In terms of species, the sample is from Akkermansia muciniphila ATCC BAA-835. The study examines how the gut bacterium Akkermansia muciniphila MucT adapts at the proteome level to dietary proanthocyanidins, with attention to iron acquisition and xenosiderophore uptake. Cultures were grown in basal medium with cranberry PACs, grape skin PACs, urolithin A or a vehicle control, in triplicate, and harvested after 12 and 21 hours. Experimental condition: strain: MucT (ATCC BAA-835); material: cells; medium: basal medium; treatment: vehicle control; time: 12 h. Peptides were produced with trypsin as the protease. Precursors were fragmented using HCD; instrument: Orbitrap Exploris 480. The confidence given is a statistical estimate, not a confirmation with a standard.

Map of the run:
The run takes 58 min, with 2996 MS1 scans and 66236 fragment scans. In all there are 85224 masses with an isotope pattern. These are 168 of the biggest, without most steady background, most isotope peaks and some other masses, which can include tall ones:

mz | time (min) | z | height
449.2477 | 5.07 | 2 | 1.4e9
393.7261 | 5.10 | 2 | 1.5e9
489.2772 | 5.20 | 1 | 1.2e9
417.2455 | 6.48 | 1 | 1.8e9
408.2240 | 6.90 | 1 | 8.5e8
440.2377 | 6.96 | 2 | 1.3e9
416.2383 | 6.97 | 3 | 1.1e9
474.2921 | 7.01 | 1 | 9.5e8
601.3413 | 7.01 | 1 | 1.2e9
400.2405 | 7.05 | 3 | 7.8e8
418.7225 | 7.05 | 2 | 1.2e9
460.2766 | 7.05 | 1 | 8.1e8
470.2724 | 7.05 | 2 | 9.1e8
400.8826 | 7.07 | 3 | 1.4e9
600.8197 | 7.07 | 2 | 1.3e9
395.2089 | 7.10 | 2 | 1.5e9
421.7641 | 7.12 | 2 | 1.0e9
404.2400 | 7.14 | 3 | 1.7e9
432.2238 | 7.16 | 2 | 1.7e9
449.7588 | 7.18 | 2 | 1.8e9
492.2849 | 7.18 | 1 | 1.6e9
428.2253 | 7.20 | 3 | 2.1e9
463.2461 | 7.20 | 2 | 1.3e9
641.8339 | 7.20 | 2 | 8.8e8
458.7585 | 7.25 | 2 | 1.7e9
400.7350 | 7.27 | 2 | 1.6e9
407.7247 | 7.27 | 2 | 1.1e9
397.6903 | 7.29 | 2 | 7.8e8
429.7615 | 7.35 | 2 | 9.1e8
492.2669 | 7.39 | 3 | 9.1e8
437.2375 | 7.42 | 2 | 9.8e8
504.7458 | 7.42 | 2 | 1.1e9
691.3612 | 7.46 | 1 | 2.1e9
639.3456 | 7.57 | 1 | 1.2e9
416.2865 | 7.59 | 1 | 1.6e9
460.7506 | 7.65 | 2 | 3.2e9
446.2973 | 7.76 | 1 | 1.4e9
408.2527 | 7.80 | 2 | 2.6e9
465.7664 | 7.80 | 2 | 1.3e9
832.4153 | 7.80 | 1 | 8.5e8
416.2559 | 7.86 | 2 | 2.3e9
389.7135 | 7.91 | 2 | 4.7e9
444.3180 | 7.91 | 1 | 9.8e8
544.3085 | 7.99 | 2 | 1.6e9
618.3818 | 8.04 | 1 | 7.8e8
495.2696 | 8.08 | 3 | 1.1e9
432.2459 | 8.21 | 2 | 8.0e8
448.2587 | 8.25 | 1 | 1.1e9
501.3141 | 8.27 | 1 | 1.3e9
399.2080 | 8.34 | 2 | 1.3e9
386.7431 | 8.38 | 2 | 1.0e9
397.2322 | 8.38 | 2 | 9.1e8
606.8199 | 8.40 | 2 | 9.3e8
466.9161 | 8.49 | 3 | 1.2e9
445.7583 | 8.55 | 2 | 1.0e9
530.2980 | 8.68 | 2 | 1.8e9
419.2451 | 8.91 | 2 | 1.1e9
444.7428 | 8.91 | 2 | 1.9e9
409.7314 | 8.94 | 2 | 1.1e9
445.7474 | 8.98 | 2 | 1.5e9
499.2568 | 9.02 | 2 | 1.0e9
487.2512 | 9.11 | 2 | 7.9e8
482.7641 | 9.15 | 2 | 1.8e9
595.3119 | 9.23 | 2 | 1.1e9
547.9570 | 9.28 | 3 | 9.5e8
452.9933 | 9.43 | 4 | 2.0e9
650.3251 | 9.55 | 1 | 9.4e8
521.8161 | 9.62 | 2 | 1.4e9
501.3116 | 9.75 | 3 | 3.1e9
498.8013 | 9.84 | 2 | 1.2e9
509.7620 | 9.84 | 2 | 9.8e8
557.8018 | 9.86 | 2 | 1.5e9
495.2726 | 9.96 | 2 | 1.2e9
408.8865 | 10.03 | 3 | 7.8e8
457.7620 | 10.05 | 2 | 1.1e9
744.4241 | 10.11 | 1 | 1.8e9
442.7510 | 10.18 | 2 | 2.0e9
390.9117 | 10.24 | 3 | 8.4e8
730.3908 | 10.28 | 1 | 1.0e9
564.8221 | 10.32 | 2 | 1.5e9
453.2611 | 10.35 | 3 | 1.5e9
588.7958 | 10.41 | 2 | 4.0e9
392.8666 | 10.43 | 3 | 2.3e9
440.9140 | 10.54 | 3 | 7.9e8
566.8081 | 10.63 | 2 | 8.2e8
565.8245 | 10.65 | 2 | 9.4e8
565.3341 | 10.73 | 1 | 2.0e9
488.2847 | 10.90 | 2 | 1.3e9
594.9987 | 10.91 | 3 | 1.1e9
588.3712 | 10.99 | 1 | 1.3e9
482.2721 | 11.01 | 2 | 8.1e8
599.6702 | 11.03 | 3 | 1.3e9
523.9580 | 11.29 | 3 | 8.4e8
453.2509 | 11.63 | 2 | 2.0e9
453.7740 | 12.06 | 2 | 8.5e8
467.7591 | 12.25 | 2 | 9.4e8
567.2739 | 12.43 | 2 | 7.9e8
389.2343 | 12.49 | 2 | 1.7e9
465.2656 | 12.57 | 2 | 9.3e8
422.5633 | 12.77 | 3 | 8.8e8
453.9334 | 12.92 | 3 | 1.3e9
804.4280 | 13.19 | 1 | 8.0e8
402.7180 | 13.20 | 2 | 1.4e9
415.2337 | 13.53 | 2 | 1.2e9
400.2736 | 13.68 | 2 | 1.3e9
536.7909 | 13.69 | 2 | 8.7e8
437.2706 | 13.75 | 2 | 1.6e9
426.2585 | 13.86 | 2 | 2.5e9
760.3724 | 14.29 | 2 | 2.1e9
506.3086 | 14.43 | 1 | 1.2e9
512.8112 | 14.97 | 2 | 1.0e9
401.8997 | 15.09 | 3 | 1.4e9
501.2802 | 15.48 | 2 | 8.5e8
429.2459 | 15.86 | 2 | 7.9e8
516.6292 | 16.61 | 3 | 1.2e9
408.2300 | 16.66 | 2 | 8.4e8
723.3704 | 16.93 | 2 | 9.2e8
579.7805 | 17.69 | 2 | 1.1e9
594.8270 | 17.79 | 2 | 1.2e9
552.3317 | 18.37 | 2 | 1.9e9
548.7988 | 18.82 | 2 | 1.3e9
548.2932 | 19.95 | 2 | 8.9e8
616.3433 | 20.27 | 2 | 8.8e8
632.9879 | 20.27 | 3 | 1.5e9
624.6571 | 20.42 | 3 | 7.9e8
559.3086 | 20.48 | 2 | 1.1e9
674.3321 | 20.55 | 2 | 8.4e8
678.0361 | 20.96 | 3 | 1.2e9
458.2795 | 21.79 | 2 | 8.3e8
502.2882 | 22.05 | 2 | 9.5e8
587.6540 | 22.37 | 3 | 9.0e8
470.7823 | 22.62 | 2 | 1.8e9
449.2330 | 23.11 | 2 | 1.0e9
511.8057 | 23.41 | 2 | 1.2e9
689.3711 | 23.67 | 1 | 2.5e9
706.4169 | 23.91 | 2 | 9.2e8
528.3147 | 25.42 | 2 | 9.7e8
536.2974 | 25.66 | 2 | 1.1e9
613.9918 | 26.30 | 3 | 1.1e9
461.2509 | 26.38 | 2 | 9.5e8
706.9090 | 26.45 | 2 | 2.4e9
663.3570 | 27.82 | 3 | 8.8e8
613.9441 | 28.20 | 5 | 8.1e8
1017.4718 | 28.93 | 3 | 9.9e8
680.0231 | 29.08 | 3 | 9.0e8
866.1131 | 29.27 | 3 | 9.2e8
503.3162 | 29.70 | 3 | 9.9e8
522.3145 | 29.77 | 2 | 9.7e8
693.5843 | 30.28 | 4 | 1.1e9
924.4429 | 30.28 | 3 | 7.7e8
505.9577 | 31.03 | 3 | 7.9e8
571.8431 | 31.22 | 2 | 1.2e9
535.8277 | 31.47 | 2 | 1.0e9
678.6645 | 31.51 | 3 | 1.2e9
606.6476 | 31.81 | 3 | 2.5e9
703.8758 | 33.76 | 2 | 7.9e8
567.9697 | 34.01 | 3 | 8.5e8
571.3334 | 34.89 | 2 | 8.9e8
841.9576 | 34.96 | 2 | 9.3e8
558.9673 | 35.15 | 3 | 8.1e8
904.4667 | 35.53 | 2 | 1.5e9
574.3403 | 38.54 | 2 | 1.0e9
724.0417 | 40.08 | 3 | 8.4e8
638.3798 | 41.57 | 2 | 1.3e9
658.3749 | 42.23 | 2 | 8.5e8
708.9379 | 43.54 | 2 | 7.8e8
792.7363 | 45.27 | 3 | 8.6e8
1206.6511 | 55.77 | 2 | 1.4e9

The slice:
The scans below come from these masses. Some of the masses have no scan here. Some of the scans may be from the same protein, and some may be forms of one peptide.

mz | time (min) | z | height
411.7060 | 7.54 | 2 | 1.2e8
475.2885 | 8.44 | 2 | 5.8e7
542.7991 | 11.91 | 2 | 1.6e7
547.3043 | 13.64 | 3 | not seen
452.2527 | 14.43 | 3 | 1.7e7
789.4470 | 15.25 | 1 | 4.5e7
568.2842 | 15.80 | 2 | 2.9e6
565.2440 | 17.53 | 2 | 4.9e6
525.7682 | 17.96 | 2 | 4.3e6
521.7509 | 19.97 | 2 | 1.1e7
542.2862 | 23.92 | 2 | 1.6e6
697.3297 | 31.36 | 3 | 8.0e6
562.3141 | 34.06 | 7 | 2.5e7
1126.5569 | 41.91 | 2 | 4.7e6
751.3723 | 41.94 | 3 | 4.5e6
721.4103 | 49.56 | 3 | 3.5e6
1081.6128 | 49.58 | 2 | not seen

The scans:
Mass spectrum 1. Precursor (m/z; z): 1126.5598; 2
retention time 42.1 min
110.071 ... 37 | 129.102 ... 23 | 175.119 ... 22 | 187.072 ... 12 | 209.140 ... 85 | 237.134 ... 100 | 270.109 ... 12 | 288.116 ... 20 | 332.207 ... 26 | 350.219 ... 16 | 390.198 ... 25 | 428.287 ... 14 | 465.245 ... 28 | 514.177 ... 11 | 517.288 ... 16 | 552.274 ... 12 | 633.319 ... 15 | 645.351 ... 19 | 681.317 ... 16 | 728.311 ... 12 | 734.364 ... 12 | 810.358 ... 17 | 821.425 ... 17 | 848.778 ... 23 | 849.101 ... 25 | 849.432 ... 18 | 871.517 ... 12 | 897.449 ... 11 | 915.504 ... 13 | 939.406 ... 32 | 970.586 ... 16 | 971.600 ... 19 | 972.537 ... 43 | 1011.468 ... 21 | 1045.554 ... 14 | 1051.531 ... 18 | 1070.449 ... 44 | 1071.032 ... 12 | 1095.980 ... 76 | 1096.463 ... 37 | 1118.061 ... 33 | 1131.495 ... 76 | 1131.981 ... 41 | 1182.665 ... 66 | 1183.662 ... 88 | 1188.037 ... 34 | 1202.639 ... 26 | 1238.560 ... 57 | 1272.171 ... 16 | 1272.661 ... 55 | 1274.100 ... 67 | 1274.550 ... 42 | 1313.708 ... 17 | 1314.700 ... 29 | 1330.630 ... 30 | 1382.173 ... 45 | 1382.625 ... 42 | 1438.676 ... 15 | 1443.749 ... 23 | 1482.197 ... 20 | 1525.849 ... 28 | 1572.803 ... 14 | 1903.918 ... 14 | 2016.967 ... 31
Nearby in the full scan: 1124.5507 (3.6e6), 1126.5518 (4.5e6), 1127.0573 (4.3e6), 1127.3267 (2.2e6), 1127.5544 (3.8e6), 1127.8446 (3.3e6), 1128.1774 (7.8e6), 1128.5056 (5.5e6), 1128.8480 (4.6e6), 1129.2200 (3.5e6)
Ion assignments: y1 at 175.119, y4 at 517.288, y5 at 645.351, y7 at 871.517, y8 at 970.586, y10 at 1182.665, y11 at 1313.708, b2 at 237.134, b3 at 350.219, b4 at 465.245, b5 at 552.274, b6 at 681.317, b7 at 810.358, b8 at 939.406, b9 at 1070.449, b3-H2O at 332.207, a2 at 209.140, immonium H at 110.071, y10 isotope at 1183.662
Best hit: HVLDSEEEMPDVLIQGWVR
Probability correct: 99%
From: Asparagine--tRNA ligase (asnS, B2UPZ1)

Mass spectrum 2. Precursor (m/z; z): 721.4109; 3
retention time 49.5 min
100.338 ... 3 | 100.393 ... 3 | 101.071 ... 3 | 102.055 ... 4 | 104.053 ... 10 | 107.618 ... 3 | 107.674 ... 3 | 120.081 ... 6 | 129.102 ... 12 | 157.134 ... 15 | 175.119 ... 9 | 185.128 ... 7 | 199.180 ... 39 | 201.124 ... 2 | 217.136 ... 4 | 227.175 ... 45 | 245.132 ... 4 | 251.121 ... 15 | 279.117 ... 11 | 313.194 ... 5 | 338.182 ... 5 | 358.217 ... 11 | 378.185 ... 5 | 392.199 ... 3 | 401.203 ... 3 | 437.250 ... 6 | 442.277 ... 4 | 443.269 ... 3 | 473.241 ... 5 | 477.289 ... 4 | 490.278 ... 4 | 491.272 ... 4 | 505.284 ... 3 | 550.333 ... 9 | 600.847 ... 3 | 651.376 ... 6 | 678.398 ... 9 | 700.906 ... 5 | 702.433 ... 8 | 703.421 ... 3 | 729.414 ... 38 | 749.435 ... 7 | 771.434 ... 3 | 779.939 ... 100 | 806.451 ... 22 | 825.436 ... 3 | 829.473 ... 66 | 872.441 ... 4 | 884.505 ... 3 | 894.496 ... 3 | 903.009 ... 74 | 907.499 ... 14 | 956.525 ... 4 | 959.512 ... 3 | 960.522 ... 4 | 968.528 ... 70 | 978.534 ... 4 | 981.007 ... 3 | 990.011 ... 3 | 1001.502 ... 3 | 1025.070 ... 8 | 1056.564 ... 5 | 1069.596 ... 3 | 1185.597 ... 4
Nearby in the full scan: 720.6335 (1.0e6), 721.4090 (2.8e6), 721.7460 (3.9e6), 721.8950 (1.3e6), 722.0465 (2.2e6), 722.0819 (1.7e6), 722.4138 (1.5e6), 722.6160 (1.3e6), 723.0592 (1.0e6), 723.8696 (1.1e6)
Ion assignments: y1 at 175.119, y4 at 490.278, y6 at 702.433, y10++ at 600.847, y11++ at 651.376, y12++ at 700.906, y13++ at 729.414, y14++ at 779.939, y15++ at 829.473, y16++ at 903.009, y17++ at 968.528, y18++ at 1025.070, b2 at 227.175, b3 at 358.217, b4 at 505.284, y8-NH3 at 956.525, y16-NH3++ at 894.496, b14-H2O++ at 771.434, a2 at 199.180, a4 at 477.289, internal VT at 201.124, internal LM-CO at 217.136, internal LM at 245.132, internal MF-CO at 251.121, internal MF at 279.117, internal MFV at 378.185, internal LMF at 392.199, internal LMFV at 491.272, immonium M at 104.053, immonium F at 120.081
Best hit: LLMFVTGVTNIRDVLPFAR
Probability correct: 99%
From: Asparagine--tRNA ligase (asnS, B2UPZ1)
Likely co-fragmented peptide: AIDTLKLEGDEATGAQIVYR/3 at m/z 721.71, with b2 at 185.128, y2 at 338.182, b4 at 401.203, y3 at 437.250, y4 at 550.333, y5 at 678.398, y6 at 749.435, y7 at 806.451, b8 at 884.505, y8 at 907.499, y9 at 978.534, b10 at 1056.564, b11 at 1185.597

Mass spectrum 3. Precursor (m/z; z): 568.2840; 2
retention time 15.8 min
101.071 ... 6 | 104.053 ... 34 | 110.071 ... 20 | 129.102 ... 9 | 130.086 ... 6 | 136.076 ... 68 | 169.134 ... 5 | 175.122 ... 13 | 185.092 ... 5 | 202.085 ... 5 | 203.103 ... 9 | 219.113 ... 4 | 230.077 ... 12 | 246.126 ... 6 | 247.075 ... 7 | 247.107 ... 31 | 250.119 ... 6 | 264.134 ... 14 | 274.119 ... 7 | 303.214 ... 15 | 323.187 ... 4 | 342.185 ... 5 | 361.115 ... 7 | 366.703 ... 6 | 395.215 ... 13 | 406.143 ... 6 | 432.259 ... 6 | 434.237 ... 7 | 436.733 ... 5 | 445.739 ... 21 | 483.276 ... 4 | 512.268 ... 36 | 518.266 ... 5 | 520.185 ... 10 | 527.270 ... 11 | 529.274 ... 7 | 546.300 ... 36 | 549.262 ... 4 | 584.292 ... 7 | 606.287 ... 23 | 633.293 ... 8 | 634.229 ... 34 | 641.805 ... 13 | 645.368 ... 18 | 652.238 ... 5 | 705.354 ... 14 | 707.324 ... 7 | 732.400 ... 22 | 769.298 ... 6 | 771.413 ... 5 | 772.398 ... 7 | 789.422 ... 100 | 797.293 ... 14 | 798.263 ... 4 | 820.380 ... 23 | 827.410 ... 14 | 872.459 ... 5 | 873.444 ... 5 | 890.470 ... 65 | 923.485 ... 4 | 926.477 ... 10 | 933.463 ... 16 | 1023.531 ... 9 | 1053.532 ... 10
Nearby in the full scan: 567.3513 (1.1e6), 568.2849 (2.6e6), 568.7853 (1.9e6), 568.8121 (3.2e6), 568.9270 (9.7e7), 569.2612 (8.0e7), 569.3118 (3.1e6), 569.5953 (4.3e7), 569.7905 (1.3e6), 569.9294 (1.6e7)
Ion assignments: y1 at 175.122, y4 at 434.237, y5 at 549.262, y6 at 606.287, y7 at 705.354, y8 at 820.380, y9 at 933.463, b2 at 203.103, b2-H2O at 185.092, b5-H2O at 512.268
Best hit: TTLDVGDATSR
Probability correct: 99%
From: Asparagine--tRNA ligase (asnS, B2UPZ1)

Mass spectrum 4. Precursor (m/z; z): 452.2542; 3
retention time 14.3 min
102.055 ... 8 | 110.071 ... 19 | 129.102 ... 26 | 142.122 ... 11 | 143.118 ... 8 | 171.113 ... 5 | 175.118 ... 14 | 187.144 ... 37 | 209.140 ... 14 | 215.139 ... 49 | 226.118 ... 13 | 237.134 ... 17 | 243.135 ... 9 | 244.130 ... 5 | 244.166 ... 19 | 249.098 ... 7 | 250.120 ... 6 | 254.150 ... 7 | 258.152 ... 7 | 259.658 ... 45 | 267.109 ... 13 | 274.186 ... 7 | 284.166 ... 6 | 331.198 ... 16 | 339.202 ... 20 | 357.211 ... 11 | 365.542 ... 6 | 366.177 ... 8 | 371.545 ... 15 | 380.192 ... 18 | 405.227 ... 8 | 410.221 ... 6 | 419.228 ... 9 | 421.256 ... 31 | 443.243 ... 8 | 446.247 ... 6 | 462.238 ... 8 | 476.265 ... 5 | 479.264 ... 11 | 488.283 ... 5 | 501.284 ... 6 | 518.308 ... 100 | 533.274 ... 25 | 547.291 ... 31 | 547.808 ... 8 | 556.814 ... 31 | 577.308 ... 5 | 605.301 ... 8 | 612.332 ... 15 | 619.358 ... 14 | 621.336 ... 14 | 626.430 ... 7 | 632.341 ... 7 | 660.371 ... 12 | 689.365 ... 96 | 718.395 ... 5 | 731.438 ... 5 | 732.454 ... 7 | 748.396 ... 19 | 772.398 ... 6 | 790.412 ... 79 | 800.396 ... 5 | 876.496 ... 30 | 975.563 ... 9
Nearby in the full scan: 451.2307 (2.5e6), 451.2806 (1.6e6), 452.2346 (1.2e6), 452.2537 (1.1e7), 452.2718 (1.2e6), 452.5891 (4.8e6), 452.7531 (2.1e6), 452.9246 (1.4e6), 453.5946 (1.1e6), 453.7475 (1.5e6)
Ion assignments: y1 at 175.118, y2 at 274.186, y3 at 421.256, y4 at 518.308, y4++ at 259.658, y5 at 619.358, y6 at 748.396, y7 at 876.496, y8 at 975.563, y8++ at 488.283, y9++ at 556.814, y9+++ at 371.545, y10++ at 621.336, b2 at 243.135, b3 at 380.192, b4 at 479.264, b7++ at 419.228, y4-NH3 at 501.284, y9-H2O++ at 547.808, y10-H2O++ at 612.332, b6-H2O at 718.395, b7-H2O++ at 410.221, a2 at 215.139, prec-H2O+++ at 446.247, internal HV-CO at 209.140, internal HV at 237.134, internal EH-H2O at 249.098, internal EH at 267.109, internal VKE-H2O at 339.202, internal VKE at 357.211, internal EHV at 366.177, immonium E at 102.055, immonium H at 110.071
Best hit: LEHVKETPFVR
Probability correct: 99%
From: Asparagine--tRNA ligase (asnS, B2UPZ1)

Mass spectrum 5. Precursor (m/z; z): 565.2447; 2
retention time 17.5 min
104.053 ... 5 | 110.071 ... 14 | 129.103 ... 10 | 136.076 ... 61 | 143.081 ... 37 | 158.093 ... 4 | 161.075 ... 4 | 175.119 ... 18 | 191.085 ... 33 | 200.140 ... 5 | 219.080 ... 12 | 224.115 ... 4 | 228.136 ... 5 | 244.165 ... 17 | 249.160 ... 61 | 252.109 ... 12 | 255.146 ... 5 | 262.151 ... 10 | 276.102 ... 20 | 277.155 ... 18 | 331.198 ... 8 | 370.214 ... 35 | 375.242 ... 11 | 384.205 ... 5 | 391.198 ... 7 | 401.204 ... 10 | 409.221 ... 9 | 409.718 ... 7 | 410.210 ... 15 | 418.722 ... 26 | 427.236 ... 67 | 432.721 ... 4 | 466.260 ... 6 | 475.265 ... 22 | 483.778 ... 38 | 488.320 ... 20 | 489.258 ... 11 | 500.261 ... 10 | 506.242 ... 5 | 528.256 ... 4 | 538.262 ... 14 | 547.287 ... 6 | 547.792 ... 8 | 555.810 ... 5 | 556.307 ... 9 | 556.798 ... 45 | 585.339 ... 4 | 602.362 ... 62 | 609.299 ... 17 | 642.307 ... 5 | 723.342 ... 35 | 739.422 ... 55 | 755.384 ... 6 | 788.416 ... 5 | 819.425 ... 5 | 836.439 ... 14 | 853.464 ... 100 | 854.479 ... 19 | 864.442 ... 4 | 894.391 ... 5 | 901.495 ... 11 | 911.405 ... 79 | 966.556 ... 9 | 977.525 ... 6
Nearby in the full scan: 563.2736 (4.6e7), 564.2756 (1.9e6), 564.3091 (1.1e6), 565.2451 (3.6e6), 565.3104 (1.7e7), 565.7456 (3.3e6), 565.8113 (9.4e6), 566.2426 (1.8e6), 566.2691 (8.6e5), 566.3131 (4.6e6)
Ion assignments: y1 at 175.119, y3 at 409.221, y4 at 538.262, y5 at 609.299, y6 at 723.342, y8 at 911.405, b2 at 219.080, b3 at 276.102, y1-NH3 at 158.093, a2 at 191.085, immonium M at 104.053, immonium Y at 136.076
Best hit: SMGMNAEAYR
Probability correct: 99%
From: Asparagine--tRNA ligase (asnS, B2UPZ1)
Likely co-fragmented peptide: YLNHNLLSR/2 at m/z 565.31, with y2 at 262.151, b2 at 277.155, b3 at 391.198, y4 at 488.320, b4 at 528.256, y5 at 602.362, y6 at 739.422, b6 at 755.384, y7 at 853.464

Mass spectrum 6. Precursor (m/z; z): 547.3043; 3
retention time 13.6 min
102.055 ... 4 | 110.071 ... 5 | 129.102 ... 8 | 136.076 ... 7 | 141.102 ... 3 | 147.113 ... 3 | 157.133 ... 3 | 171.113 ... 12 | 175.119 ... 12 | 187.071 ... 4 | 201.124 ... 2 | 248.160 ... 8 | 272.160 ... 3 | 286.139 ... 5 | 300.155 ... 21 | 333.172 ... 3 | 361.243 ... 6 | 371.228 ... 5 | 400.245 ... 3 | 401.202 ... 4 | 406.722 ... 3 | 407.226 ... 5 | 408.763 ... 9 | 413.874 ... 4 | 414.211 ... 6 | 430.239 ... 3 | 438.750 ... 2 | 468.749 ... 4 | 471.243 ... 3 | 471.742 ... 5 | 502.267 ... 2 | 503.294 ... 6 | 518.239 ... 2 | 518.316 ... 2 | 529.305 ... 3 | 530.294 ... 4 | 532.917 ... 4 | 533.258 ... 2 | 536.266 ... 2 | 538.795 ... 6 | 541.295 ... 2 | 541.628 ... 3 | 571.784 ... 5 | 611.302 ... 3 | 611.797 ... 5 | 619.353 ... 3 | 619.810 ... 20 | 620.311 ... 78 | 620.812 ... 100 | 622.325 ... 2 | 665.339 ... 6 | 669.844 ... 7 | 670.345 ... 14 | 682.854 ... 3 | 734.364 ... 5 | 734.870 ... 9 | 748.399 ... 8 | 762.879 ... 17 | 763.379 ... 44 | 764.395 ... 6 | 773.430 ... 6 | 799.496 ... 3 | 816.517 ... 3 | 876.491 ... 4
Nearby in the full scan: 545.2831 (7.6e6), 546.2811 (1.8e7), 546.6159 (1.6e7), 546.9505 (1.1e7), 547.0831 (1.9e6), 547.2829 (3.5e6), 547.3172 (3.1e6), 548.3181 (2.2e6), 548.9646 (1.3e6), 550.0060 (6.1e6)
Compared with scan 4, this peptide measures about 285.15 Da heavier. The peaks in common include scan 4's y1, y4, y5, y6 and y7. Moved by the same mass: that scan's b3 to 665.339 (b5 here).
Ion assignments: y1 at 175.119, y4 at 518.316, y5 at 619.353, y6 at 748.399, y7 at 876.491, y7++ at 438.750, b5 at 665.339, b5++ at 333.172, b6 at 764.395, y7-NH3++ at 430.239, b8-H2O++ at 502.267, a1 at 102.055, prec-H2O+++ at 541.295, prec-NH3+++ at 541.628, immonium H at 110.071
Best hit: ERLEHVKETPFVR
Probability correct: 90%
From: Asparagine--tRNA ligase (asnS, B2UPZ1)

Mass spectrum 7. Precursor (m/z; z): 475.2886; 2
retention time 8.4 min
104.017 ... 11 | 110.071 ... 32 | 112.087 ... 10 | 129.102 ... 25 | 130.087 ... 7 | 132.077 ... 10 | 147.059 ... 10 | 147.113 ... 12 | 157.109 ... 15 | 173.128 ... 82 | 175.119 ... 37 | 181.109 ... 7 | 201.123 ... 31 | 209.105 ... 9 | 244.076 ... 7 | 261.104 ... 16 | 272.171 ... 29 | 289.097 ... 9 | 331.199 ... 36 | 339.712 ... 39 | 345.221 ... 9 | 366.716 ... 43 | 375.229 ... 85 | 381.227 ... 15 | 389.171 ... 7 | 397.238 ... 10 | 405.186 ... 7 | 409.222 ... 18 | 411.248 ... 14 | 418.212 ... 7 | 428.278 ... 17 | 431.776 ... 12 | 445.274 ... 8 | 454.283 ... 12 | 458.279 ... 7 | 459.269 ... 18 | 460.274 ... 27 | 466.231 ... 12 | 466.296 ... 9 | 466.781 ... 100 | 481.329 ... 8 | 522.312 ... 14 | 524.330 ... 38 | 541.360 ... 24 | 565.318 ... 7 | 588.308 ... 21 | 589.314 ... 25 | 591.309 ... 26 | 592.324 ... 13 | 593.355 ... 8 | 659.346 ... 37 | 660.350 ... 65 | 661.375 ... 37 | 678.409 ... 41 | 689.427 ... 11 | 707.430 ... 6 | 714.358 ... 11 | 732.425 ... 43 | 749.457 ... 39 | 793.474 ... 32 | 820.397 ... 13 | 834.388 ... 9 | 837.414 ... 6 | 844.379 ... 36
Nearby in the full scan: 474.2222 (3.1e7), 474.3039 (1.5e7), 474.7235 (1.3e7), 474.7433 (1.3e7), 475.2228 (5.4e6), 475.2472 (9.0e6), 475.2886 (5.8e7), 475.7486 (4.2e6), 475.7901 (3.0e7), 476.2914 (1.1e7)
Ion assignments: y1 at 175.119, y2 at 272.171, y3 at 428.278, y4 at 541.360, y6 at 749.457, y6++ at 375.229, y7++ at 431.776, b2 at 201.123, b4 at 409.222, b5 at 522.312, b6 at 678.409, b6++ at 339.712, y1-H2O at 157.109, y3-NH3 at 411.248, y4-NH3 at 524.330, y6-NH3 at 732.425, y6-NH3++ at 366.716, b6-NH3 at 661.375, b6-NH3++ at 331.199, a2 at 173.128, a4 at 381.227, prec-NH3++ at 466.781, internal AH-CO at 181.109, internal AH at 209.105, immonium H at 110.071, immonium R-NH3 at 112.087
Best hit: SIAHLRPR
Probability correct: 99%
From: Asparagine--tRNA ligase (asnS, B2UPZ1)

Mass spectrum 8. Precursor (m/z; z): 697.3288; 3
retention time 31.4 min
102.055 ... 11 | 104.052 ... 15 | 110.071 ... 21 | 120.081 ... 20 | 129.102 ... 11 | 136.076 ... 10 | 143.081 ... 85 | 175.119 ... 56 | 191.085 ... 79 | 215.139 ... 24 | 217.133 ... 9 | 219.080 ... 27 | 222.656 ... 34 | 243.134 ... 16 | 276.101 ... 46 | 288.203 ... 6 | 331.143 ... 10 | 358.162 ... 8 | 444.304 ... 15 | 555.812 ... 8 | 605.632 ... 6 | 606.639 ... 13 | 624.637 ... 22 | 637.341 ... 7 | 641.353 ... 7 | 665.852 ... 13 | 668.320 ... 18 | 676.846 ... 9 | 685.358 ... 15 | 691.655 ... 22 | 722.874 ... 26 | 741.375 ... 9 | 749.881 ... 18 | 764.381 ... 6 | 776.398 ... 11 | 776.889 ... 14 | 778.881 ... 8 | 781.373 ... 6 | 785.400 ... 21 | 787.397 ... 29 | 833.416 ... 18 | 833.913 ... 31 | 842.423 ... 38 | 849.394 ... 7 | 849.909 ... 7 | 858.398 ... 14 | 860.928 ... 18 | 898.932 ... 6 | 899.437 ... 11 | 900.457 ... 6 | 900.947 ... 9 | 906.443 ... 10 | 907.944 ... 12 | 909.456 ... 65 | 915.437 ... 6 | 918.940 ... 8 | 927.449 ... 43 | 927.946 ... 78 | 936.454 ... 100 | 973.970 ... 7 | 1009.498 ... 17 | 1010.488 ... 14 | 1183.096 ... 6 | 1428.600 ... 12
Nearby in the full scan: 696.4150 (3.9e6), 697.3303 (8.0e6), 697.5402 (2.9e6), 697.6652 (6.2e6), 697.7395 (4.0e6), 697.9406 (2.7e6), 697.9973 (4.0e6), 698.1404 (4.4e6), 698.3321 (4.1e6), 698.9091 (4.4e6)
Relative to scan 5, the neutral mass is about 960.49 Da heavier. The peaks in common include that scan's b2, b3 and y1.
Ion assignments: y1 at 175.119, y3 at 444.304, y3++ at 222.656, y10++ at 685.358, y11++ at 749.881, y12++ at 785.400, y13++ at 842.423, y14++ at 907.944, y14+++ at 605.632, y15++ at 936.454, y15+++ at 624.637, y16+++ at 668.320, b2 at 219.080, b3 at 276.101, y6-NH3 at 776.398, y10-NH3++ at 676.846, y11-NH3++ at 741.375, y12-NH3++ at 776.889, y13-H2O++ at 833.416, y13-NH3++ at 833.913, y14-H2O++ at 898.932, y15-H2O++ at 927.449, y15-NH3++ at 927.946, a2 at 191.085, prec-NH3+++ at 691.655, immonium E at 102.055, immonium M at 104.052, immonium Y at 136.076, y14-H2O++ isotope at 899.437
Best hit: SMGMNAEAYRWYADLRR
Probability correct: 98%
From: Asparagine--tRNA ligase (asnS, B2UPZ1)

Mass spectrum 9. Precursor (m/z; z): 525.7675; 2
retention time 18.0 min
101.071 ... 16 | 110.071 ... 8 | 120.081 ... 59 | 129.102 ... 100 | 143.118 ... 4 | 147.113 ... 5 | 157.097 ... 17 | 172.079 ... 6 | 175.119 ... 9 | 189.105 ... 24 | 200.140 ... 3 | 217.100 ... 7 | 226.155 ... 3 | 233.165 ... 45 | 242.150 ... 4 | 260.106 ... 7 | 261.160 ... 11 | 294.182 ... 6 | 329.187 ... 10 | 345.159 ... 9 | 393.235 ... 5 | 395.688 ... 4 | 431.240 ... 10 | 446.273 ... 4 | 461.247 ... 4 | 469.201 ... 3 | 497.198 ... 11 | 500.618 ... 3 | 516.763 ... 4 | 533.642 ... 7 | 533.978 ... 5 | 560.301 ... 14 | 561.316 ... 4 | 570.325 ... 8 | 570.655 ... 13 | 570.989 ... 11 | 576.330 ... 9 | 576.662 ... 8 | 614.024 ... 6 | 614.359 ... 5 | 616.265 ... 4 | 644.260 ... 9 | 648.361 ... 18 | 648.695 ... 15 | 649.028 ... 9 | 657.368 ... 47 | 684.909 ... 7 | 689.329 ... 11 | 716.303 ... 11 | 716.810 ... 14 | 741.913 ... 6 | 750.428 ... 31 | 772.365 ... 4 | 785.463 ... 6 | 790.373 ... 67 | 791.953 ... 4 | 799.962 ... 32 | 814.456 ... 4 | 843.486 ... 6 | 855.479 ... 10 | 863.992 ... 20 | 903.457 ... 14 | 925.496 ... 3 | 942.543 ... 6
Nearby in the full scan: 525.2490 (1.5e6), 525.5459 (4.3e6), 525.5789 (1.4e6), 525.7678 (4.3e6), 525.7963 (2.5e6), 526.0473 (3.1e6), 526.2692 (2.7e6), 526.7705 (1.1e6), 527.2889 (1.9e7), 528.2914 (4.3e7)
Ion assignments: y1 at 147.113, y2 at 294.182, y3 at 431.240, y5 at 689.329, y6 at 790.373, y6++ at 395.688, y7 at 903.457, b2 at 261.160, y1-H2O at 129.102, y6-H2O at 772.365, a2 at 233.165, prec-H2O++ at 516.763, internal TEEH at 497.198, immonium H at 110.071, immonium F at 120.081
Best hit: FLTEEHFK
Probability correct: 99%
From: Asparagine--tRNA ligase (asnS, B2UPZ1)

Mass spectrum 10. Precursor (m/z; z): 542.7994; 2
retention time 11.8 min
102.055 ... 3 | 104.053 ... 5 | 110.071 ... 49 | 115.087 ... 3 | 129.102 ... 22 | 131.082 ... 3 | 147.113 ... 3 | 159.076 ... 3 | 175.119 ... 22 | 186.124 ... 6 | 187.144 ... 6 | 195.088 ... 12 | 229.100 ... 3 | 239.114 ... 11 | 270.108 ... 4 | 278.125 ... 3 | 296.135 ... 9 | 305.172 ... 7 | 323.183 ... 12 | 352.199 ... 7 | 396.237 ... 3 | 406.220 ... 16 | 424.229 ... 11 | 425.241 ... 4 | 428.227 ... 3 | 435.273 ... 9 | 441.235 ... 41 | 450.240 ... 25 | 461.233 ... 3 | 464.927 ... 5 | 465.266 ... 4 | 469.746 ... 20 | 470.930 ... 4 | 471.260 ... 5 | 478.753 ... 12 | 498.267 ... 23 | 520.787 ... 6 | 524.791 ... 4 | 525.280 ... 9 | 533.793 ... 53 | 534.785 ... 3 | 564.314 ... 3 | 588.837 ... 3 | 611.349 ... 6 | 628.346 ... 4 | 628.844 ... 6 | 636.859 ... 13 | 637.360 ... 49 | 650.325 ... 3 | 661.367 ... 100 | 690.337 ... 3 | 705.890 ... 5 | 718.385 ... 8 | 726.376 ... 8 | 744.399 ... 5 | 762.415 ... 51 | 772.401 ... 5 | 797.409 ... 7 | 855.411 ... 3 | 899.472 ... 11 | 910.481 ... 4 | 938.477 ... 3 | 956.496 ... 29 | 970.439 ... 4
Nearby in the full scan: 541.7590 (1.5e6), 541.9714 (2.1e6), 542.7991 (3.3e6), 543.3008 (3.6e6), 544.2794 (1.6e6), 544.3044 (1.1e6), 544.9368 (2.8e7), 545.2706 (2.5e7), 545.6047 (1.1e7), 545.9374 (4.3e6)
Ion assignments: y1 at 175.119, y3 at 435.273, y4 at 564.314, y5 at 661.367, y6 at 762.415, y7 at 899.472, y7++ at 450.240, y8 at 956.496, y8++ at 478.753, b2 at 186.124, b3 at 323.183, b4 at 424.229, b6 at 650.325, b8 at 910.481, y6-H2O at 744.399, y7-H2O++ at 441.235, y8-H2O at 938.477, y8-H2O++ at 469.746, b3-H2O at 305.172, b4-H2O at 406.220, a4 at 396.237, prec-H2O++ at 533.793, internal GH at 195.088, internal HT at 239.114, internal GHT-H2O at 278.125, internal GHT at 296.135, immonium E at 102.055, immonium H at 110.071
Best hit: KGHTPEFLR
Probability correct: 99%
From: Asparagine--tRNA ligase (asnS, B2UPZ1)

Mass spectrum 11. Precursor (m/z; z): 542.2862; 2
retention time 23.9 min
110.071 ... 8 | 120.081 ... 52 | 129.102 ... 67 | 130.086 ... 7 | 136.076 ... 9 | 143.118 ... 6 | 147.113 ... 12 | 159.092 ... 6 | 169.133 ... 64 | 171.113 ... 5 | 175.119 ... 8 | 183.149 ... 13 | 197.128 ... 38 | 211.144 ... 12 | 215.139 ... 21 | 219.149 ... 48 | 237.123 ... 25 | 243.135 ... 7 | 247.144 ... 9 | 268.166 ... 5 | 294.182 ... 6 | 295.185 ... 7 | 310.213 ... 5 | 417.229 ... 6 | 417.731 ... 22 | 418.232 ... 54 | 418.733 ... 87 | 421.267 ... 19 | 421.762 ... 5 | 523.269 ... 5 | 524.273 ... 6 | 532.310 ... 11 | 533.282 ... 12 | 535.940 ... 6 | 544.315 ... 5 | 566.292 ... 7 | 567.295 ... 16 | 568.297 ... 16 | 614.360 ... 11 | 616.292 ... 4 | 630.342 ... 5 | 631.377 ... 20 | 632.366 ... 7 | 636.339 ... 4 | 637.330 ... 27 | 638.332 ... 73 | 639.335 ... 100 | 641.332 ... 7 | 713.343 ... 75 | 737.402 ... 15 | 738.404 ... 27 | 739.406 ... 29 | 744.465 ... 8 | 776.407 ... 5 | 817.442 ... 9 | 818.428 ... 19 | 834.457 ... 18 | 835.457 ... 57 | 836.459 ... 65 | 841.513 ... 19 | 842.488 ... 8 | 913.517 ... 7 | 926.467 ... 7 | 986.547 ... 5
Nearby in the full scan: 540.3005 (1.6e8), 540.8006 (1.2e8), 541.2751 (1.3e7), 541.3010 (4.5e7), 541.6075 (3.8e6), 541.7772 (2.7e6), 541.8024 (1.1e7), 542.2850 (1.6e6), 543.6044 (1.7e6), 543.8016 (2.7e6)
Ion assignments: y1 at 175.119, y4 at 616.292, y5 at 713.343, b2 at 243.135, a2 at 215.139, prec-H2O++ at 533.282, immonium F at 120.081, immonium Y at 136.076
Best hit: EIKPFYMR
Probability correct: 90%
From: Asparagine--tRNA ligase (asnS, B2UPZ1)

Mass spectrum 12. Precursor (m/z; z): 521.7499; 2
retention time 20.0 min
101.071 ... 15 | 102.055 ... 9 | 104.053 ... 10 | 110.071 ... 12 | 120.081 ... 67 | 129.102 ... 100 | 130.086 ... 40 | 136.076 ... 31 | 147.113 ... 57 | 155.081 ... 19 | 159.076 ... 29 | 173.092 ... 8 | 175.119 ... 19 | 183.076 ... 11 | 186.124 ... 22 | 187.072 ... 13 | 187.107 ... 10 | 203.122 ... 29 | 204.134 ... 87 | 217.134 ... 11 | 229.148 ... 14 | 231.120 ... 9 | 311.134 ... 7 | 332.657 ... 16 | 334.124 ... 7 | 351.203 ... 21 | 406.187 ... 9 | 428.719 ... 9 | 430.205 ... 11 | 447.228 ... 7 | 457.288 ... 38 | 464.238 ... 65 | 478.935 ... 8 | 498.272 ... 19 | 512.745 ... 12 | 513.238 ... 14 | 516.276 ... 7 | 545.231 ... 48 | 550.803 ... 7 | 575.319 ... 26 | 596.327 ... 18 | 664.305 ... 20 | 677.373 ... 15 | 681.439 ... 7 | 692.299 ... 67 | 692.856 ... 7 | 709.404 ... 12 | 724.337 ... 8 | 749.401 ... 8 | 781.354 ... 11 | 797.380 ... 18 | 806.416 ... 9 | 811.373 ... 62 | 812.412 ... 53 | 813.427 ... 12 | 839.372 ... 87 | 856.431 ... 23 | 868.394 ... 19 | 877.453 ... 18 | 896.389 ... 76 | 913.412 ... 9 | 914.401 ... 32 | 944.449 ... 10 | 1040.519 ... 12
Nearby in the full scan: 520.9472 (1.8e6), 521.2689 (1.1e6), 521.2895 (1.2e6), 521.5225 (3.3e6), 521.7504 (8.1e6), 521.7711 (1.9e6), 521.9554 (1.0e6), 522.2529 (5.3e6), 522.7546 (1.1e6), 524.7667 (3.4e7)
Ion assignments: y1 at 147.113, y2 at 204.134, y3 at 351.203, y4 at 498.272, y7 at 856.431, y7++ at 428.719, y8++ at 464.238, b2 at 187.072, b4 at 430.205, b5 at 545.231, b6 at 692.299, b7 at 839.372, b8 at 896.389, y1-H2O at 129.102, y1-NH3 at 130.086, y2-H2O at 186.124, y2-NH3 at 187.107, a2 at 159.076, a6 at 664.305, a7 at 811.373, a8 at 868.394, prec-H2O++ at 512.745, prec-NH3++ at 513.238, immonium F at 120.081
Best hit: DASRDFFGK
Probability correct: 99%
From: Asparagine--tRNA ligase (asnS, B2UPZ1)
Likely co-fragmented peptide: EAQGSLLTNKYAEGYPGKR/4 at m/z 521.27, with y1 at 175.119, y4 at 457.288, y6 at 677.373, y7 at 806.416, y8 at 877.453, y9 at 1040.519

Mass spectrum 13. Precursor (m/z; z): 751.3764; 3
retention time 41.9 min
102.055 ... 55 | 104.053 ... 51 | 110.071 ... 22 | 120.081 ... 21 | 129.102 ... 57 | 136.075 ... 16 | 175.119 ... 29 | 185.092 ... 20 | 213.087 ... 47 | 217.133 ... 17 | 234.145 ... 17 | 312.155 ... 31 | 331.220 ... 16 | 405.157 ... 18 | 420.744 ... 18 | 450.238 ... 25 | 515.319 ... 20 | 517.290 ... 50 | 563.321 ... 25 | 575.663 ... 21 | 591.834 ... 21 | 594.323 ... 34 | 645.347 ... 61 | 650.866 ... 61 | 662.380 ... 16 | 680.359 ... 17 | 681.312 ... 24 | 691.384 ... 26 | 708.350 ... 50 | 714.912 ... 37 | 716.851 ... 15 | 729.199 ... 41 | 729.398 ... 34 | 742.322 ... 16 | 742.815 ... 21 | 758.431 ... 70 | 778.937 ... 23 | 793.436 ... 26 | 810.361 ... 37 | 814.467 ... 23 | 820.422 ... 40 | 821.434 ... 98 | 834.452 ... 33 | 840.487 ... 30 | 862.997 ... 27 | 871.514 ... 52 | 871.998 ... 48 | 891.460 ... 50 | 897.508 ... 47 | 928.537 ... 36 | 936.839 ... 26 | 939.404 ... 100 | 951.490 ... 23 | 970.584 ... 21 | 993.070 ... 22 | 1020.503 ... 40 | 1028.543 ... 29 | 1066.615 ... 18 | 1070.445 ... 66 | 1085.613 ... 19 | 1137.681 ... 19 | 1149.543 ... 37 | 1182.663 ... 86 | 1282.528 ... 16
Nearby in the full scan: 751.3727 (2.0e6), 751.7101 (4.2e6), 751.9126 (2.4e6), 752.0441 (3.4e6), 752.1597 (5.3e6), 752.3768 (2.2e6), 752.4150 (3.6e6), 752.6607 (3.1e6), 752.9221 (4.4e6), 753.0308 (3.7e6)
The same neutral mass as scan 1, at another charge and at about the same time. Shared peaks include that scan's b8, b9, y1, y4, y5, y7, y8 and y10.
Ion assignments: y1 at 175.119, y4 at 517.290, y5 at 645.347, y6 at 758.431, y7 at 871.514, y8 at 970.584, y9 at 1085.613, y10 at 1182.663, y10++ at 591.834, b7 at 810.361, b8 at 939.404, b9 at 1070.445, b11 at 1282.528, internal PDV at 312.155, immonium E at 102.055, immonium M at 104.053, immonium H at 110.071
Best hit: HVLDSEEEMPDVLIQGWVR
Probability correct: 99%
From: Asparagine--tRNA ligase (asnS, B2UPZ1)
Likely co-fragmented peptide: RIKQINEALAKYGIGSIEEAEQLCLSK/4 at m/z 751.91, with y2 at 234.145, y4 at 450.238, y5 at 563.321, y6 at 691.384, y7 at 820.422, y8 at 891.460, y9 at 1020.503, b10 at 1137.681, y10 at 1149.543

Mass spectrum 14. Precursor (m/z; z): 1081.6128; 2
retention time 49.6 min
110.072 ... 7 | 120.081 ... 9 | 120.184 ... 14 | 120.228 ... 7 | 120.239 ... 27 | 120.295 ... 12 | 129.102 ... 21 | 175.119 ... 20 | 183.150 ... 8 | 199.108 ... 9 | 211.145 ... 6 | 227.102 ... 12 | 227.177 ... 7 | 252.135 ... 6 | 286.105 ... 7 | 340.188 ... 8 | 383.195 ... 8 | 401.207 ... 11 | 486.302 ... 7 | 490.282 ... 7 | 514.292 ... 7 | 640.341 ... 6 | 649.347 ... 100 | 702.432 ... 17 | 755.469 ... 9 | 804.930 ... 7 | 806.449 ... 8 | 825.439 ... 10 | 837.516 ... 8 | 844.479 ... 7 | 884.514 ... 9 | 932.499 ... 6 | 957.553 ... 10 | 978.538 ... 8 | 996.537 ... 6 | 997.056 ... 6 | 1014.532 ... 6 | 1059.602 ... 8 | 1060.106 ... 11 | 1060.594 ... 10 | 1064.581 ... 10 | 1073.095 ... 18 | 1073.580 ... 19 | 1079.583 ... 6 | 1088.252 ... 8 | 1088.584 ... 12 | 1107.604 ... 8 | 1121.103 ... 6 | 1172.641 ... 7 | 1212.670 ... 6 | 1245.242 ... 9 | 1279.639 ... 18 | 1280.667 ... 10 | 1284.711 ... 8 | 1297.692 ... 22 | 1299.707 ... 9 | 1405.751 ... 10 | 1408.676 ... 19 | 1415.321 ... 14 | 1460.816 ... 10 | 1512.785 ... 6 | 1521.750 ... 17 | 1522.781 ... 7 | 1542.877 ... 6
Same neutral mass as scan 2, at another charge and at about the same time. Shared peaks include scan 2's b2, y1, y4 and y6.
Ion assignments: y1 at 175.119, y4 at 490.282, y6 at 702.432, b2 at 227.177, b13 at 1460.816, y11-NH3 at 1284.711, b11-NH3 at 1172.641, prec-NH3++ at 1073.095, immonium F at 120.081
Best hit: LLMFVTGVTNIRDVLPFAR
Probability correct: 60%
From: Asparagine--tRNA ligase (asnS, B2UPZ1), if the peptide is right

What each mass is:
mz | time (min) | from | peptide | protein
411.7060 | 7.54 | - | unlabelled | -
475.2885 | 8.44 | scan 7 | SIAHLRPR | asnS
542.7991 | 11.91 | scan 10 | KGHTPEFLR | asnS
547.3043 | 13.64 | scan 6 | ERLEHVKETPFVR | asnS
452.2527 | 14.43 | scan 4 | LEHVKETPFVR | asnS
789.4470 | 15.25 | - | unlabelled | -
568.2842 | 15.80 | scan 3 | TTLDVGDATSR | asnS
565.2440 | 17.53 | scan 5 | SMGMNAEAYR | asnS
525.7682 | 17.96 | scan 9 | FLTEEHFK | asnS
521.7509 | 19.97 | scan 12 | DASRDFFGK | asnS
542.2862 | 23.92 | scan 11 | EIKPFYMR | asnS
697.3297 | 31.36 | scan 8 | SMGMNAEAYRWYADLRR | asnS
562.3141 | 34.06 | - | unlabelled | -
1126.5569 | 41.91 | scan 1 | HVLDSEEEMPDVLIQGWVR | asnS
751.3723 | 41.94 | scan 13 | HVLDSEEEMPDVLIQGWVR | asnS
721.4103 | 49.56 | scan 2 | LLMFVTGVTNIRDVLPFAR | asnS
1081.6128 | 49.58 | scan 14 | LLMFVTGVTNIRDVLPFAR (uncertain) | asnS, if the peptide is right

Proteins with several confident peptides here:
- Scans 1, 2, 3, 4, 5, 6, 7, 8, 9, 10, 11, 12 and 13: 12 peptides of Asparagine--tRNA ligase (asnS, B2UPZ1). These scans cover residues 9-27, 109-125, 175-194, 288-300, 334-341, 352-359, 399-415 and 431-449 of its 456 residues. Scan 14 may belong here too.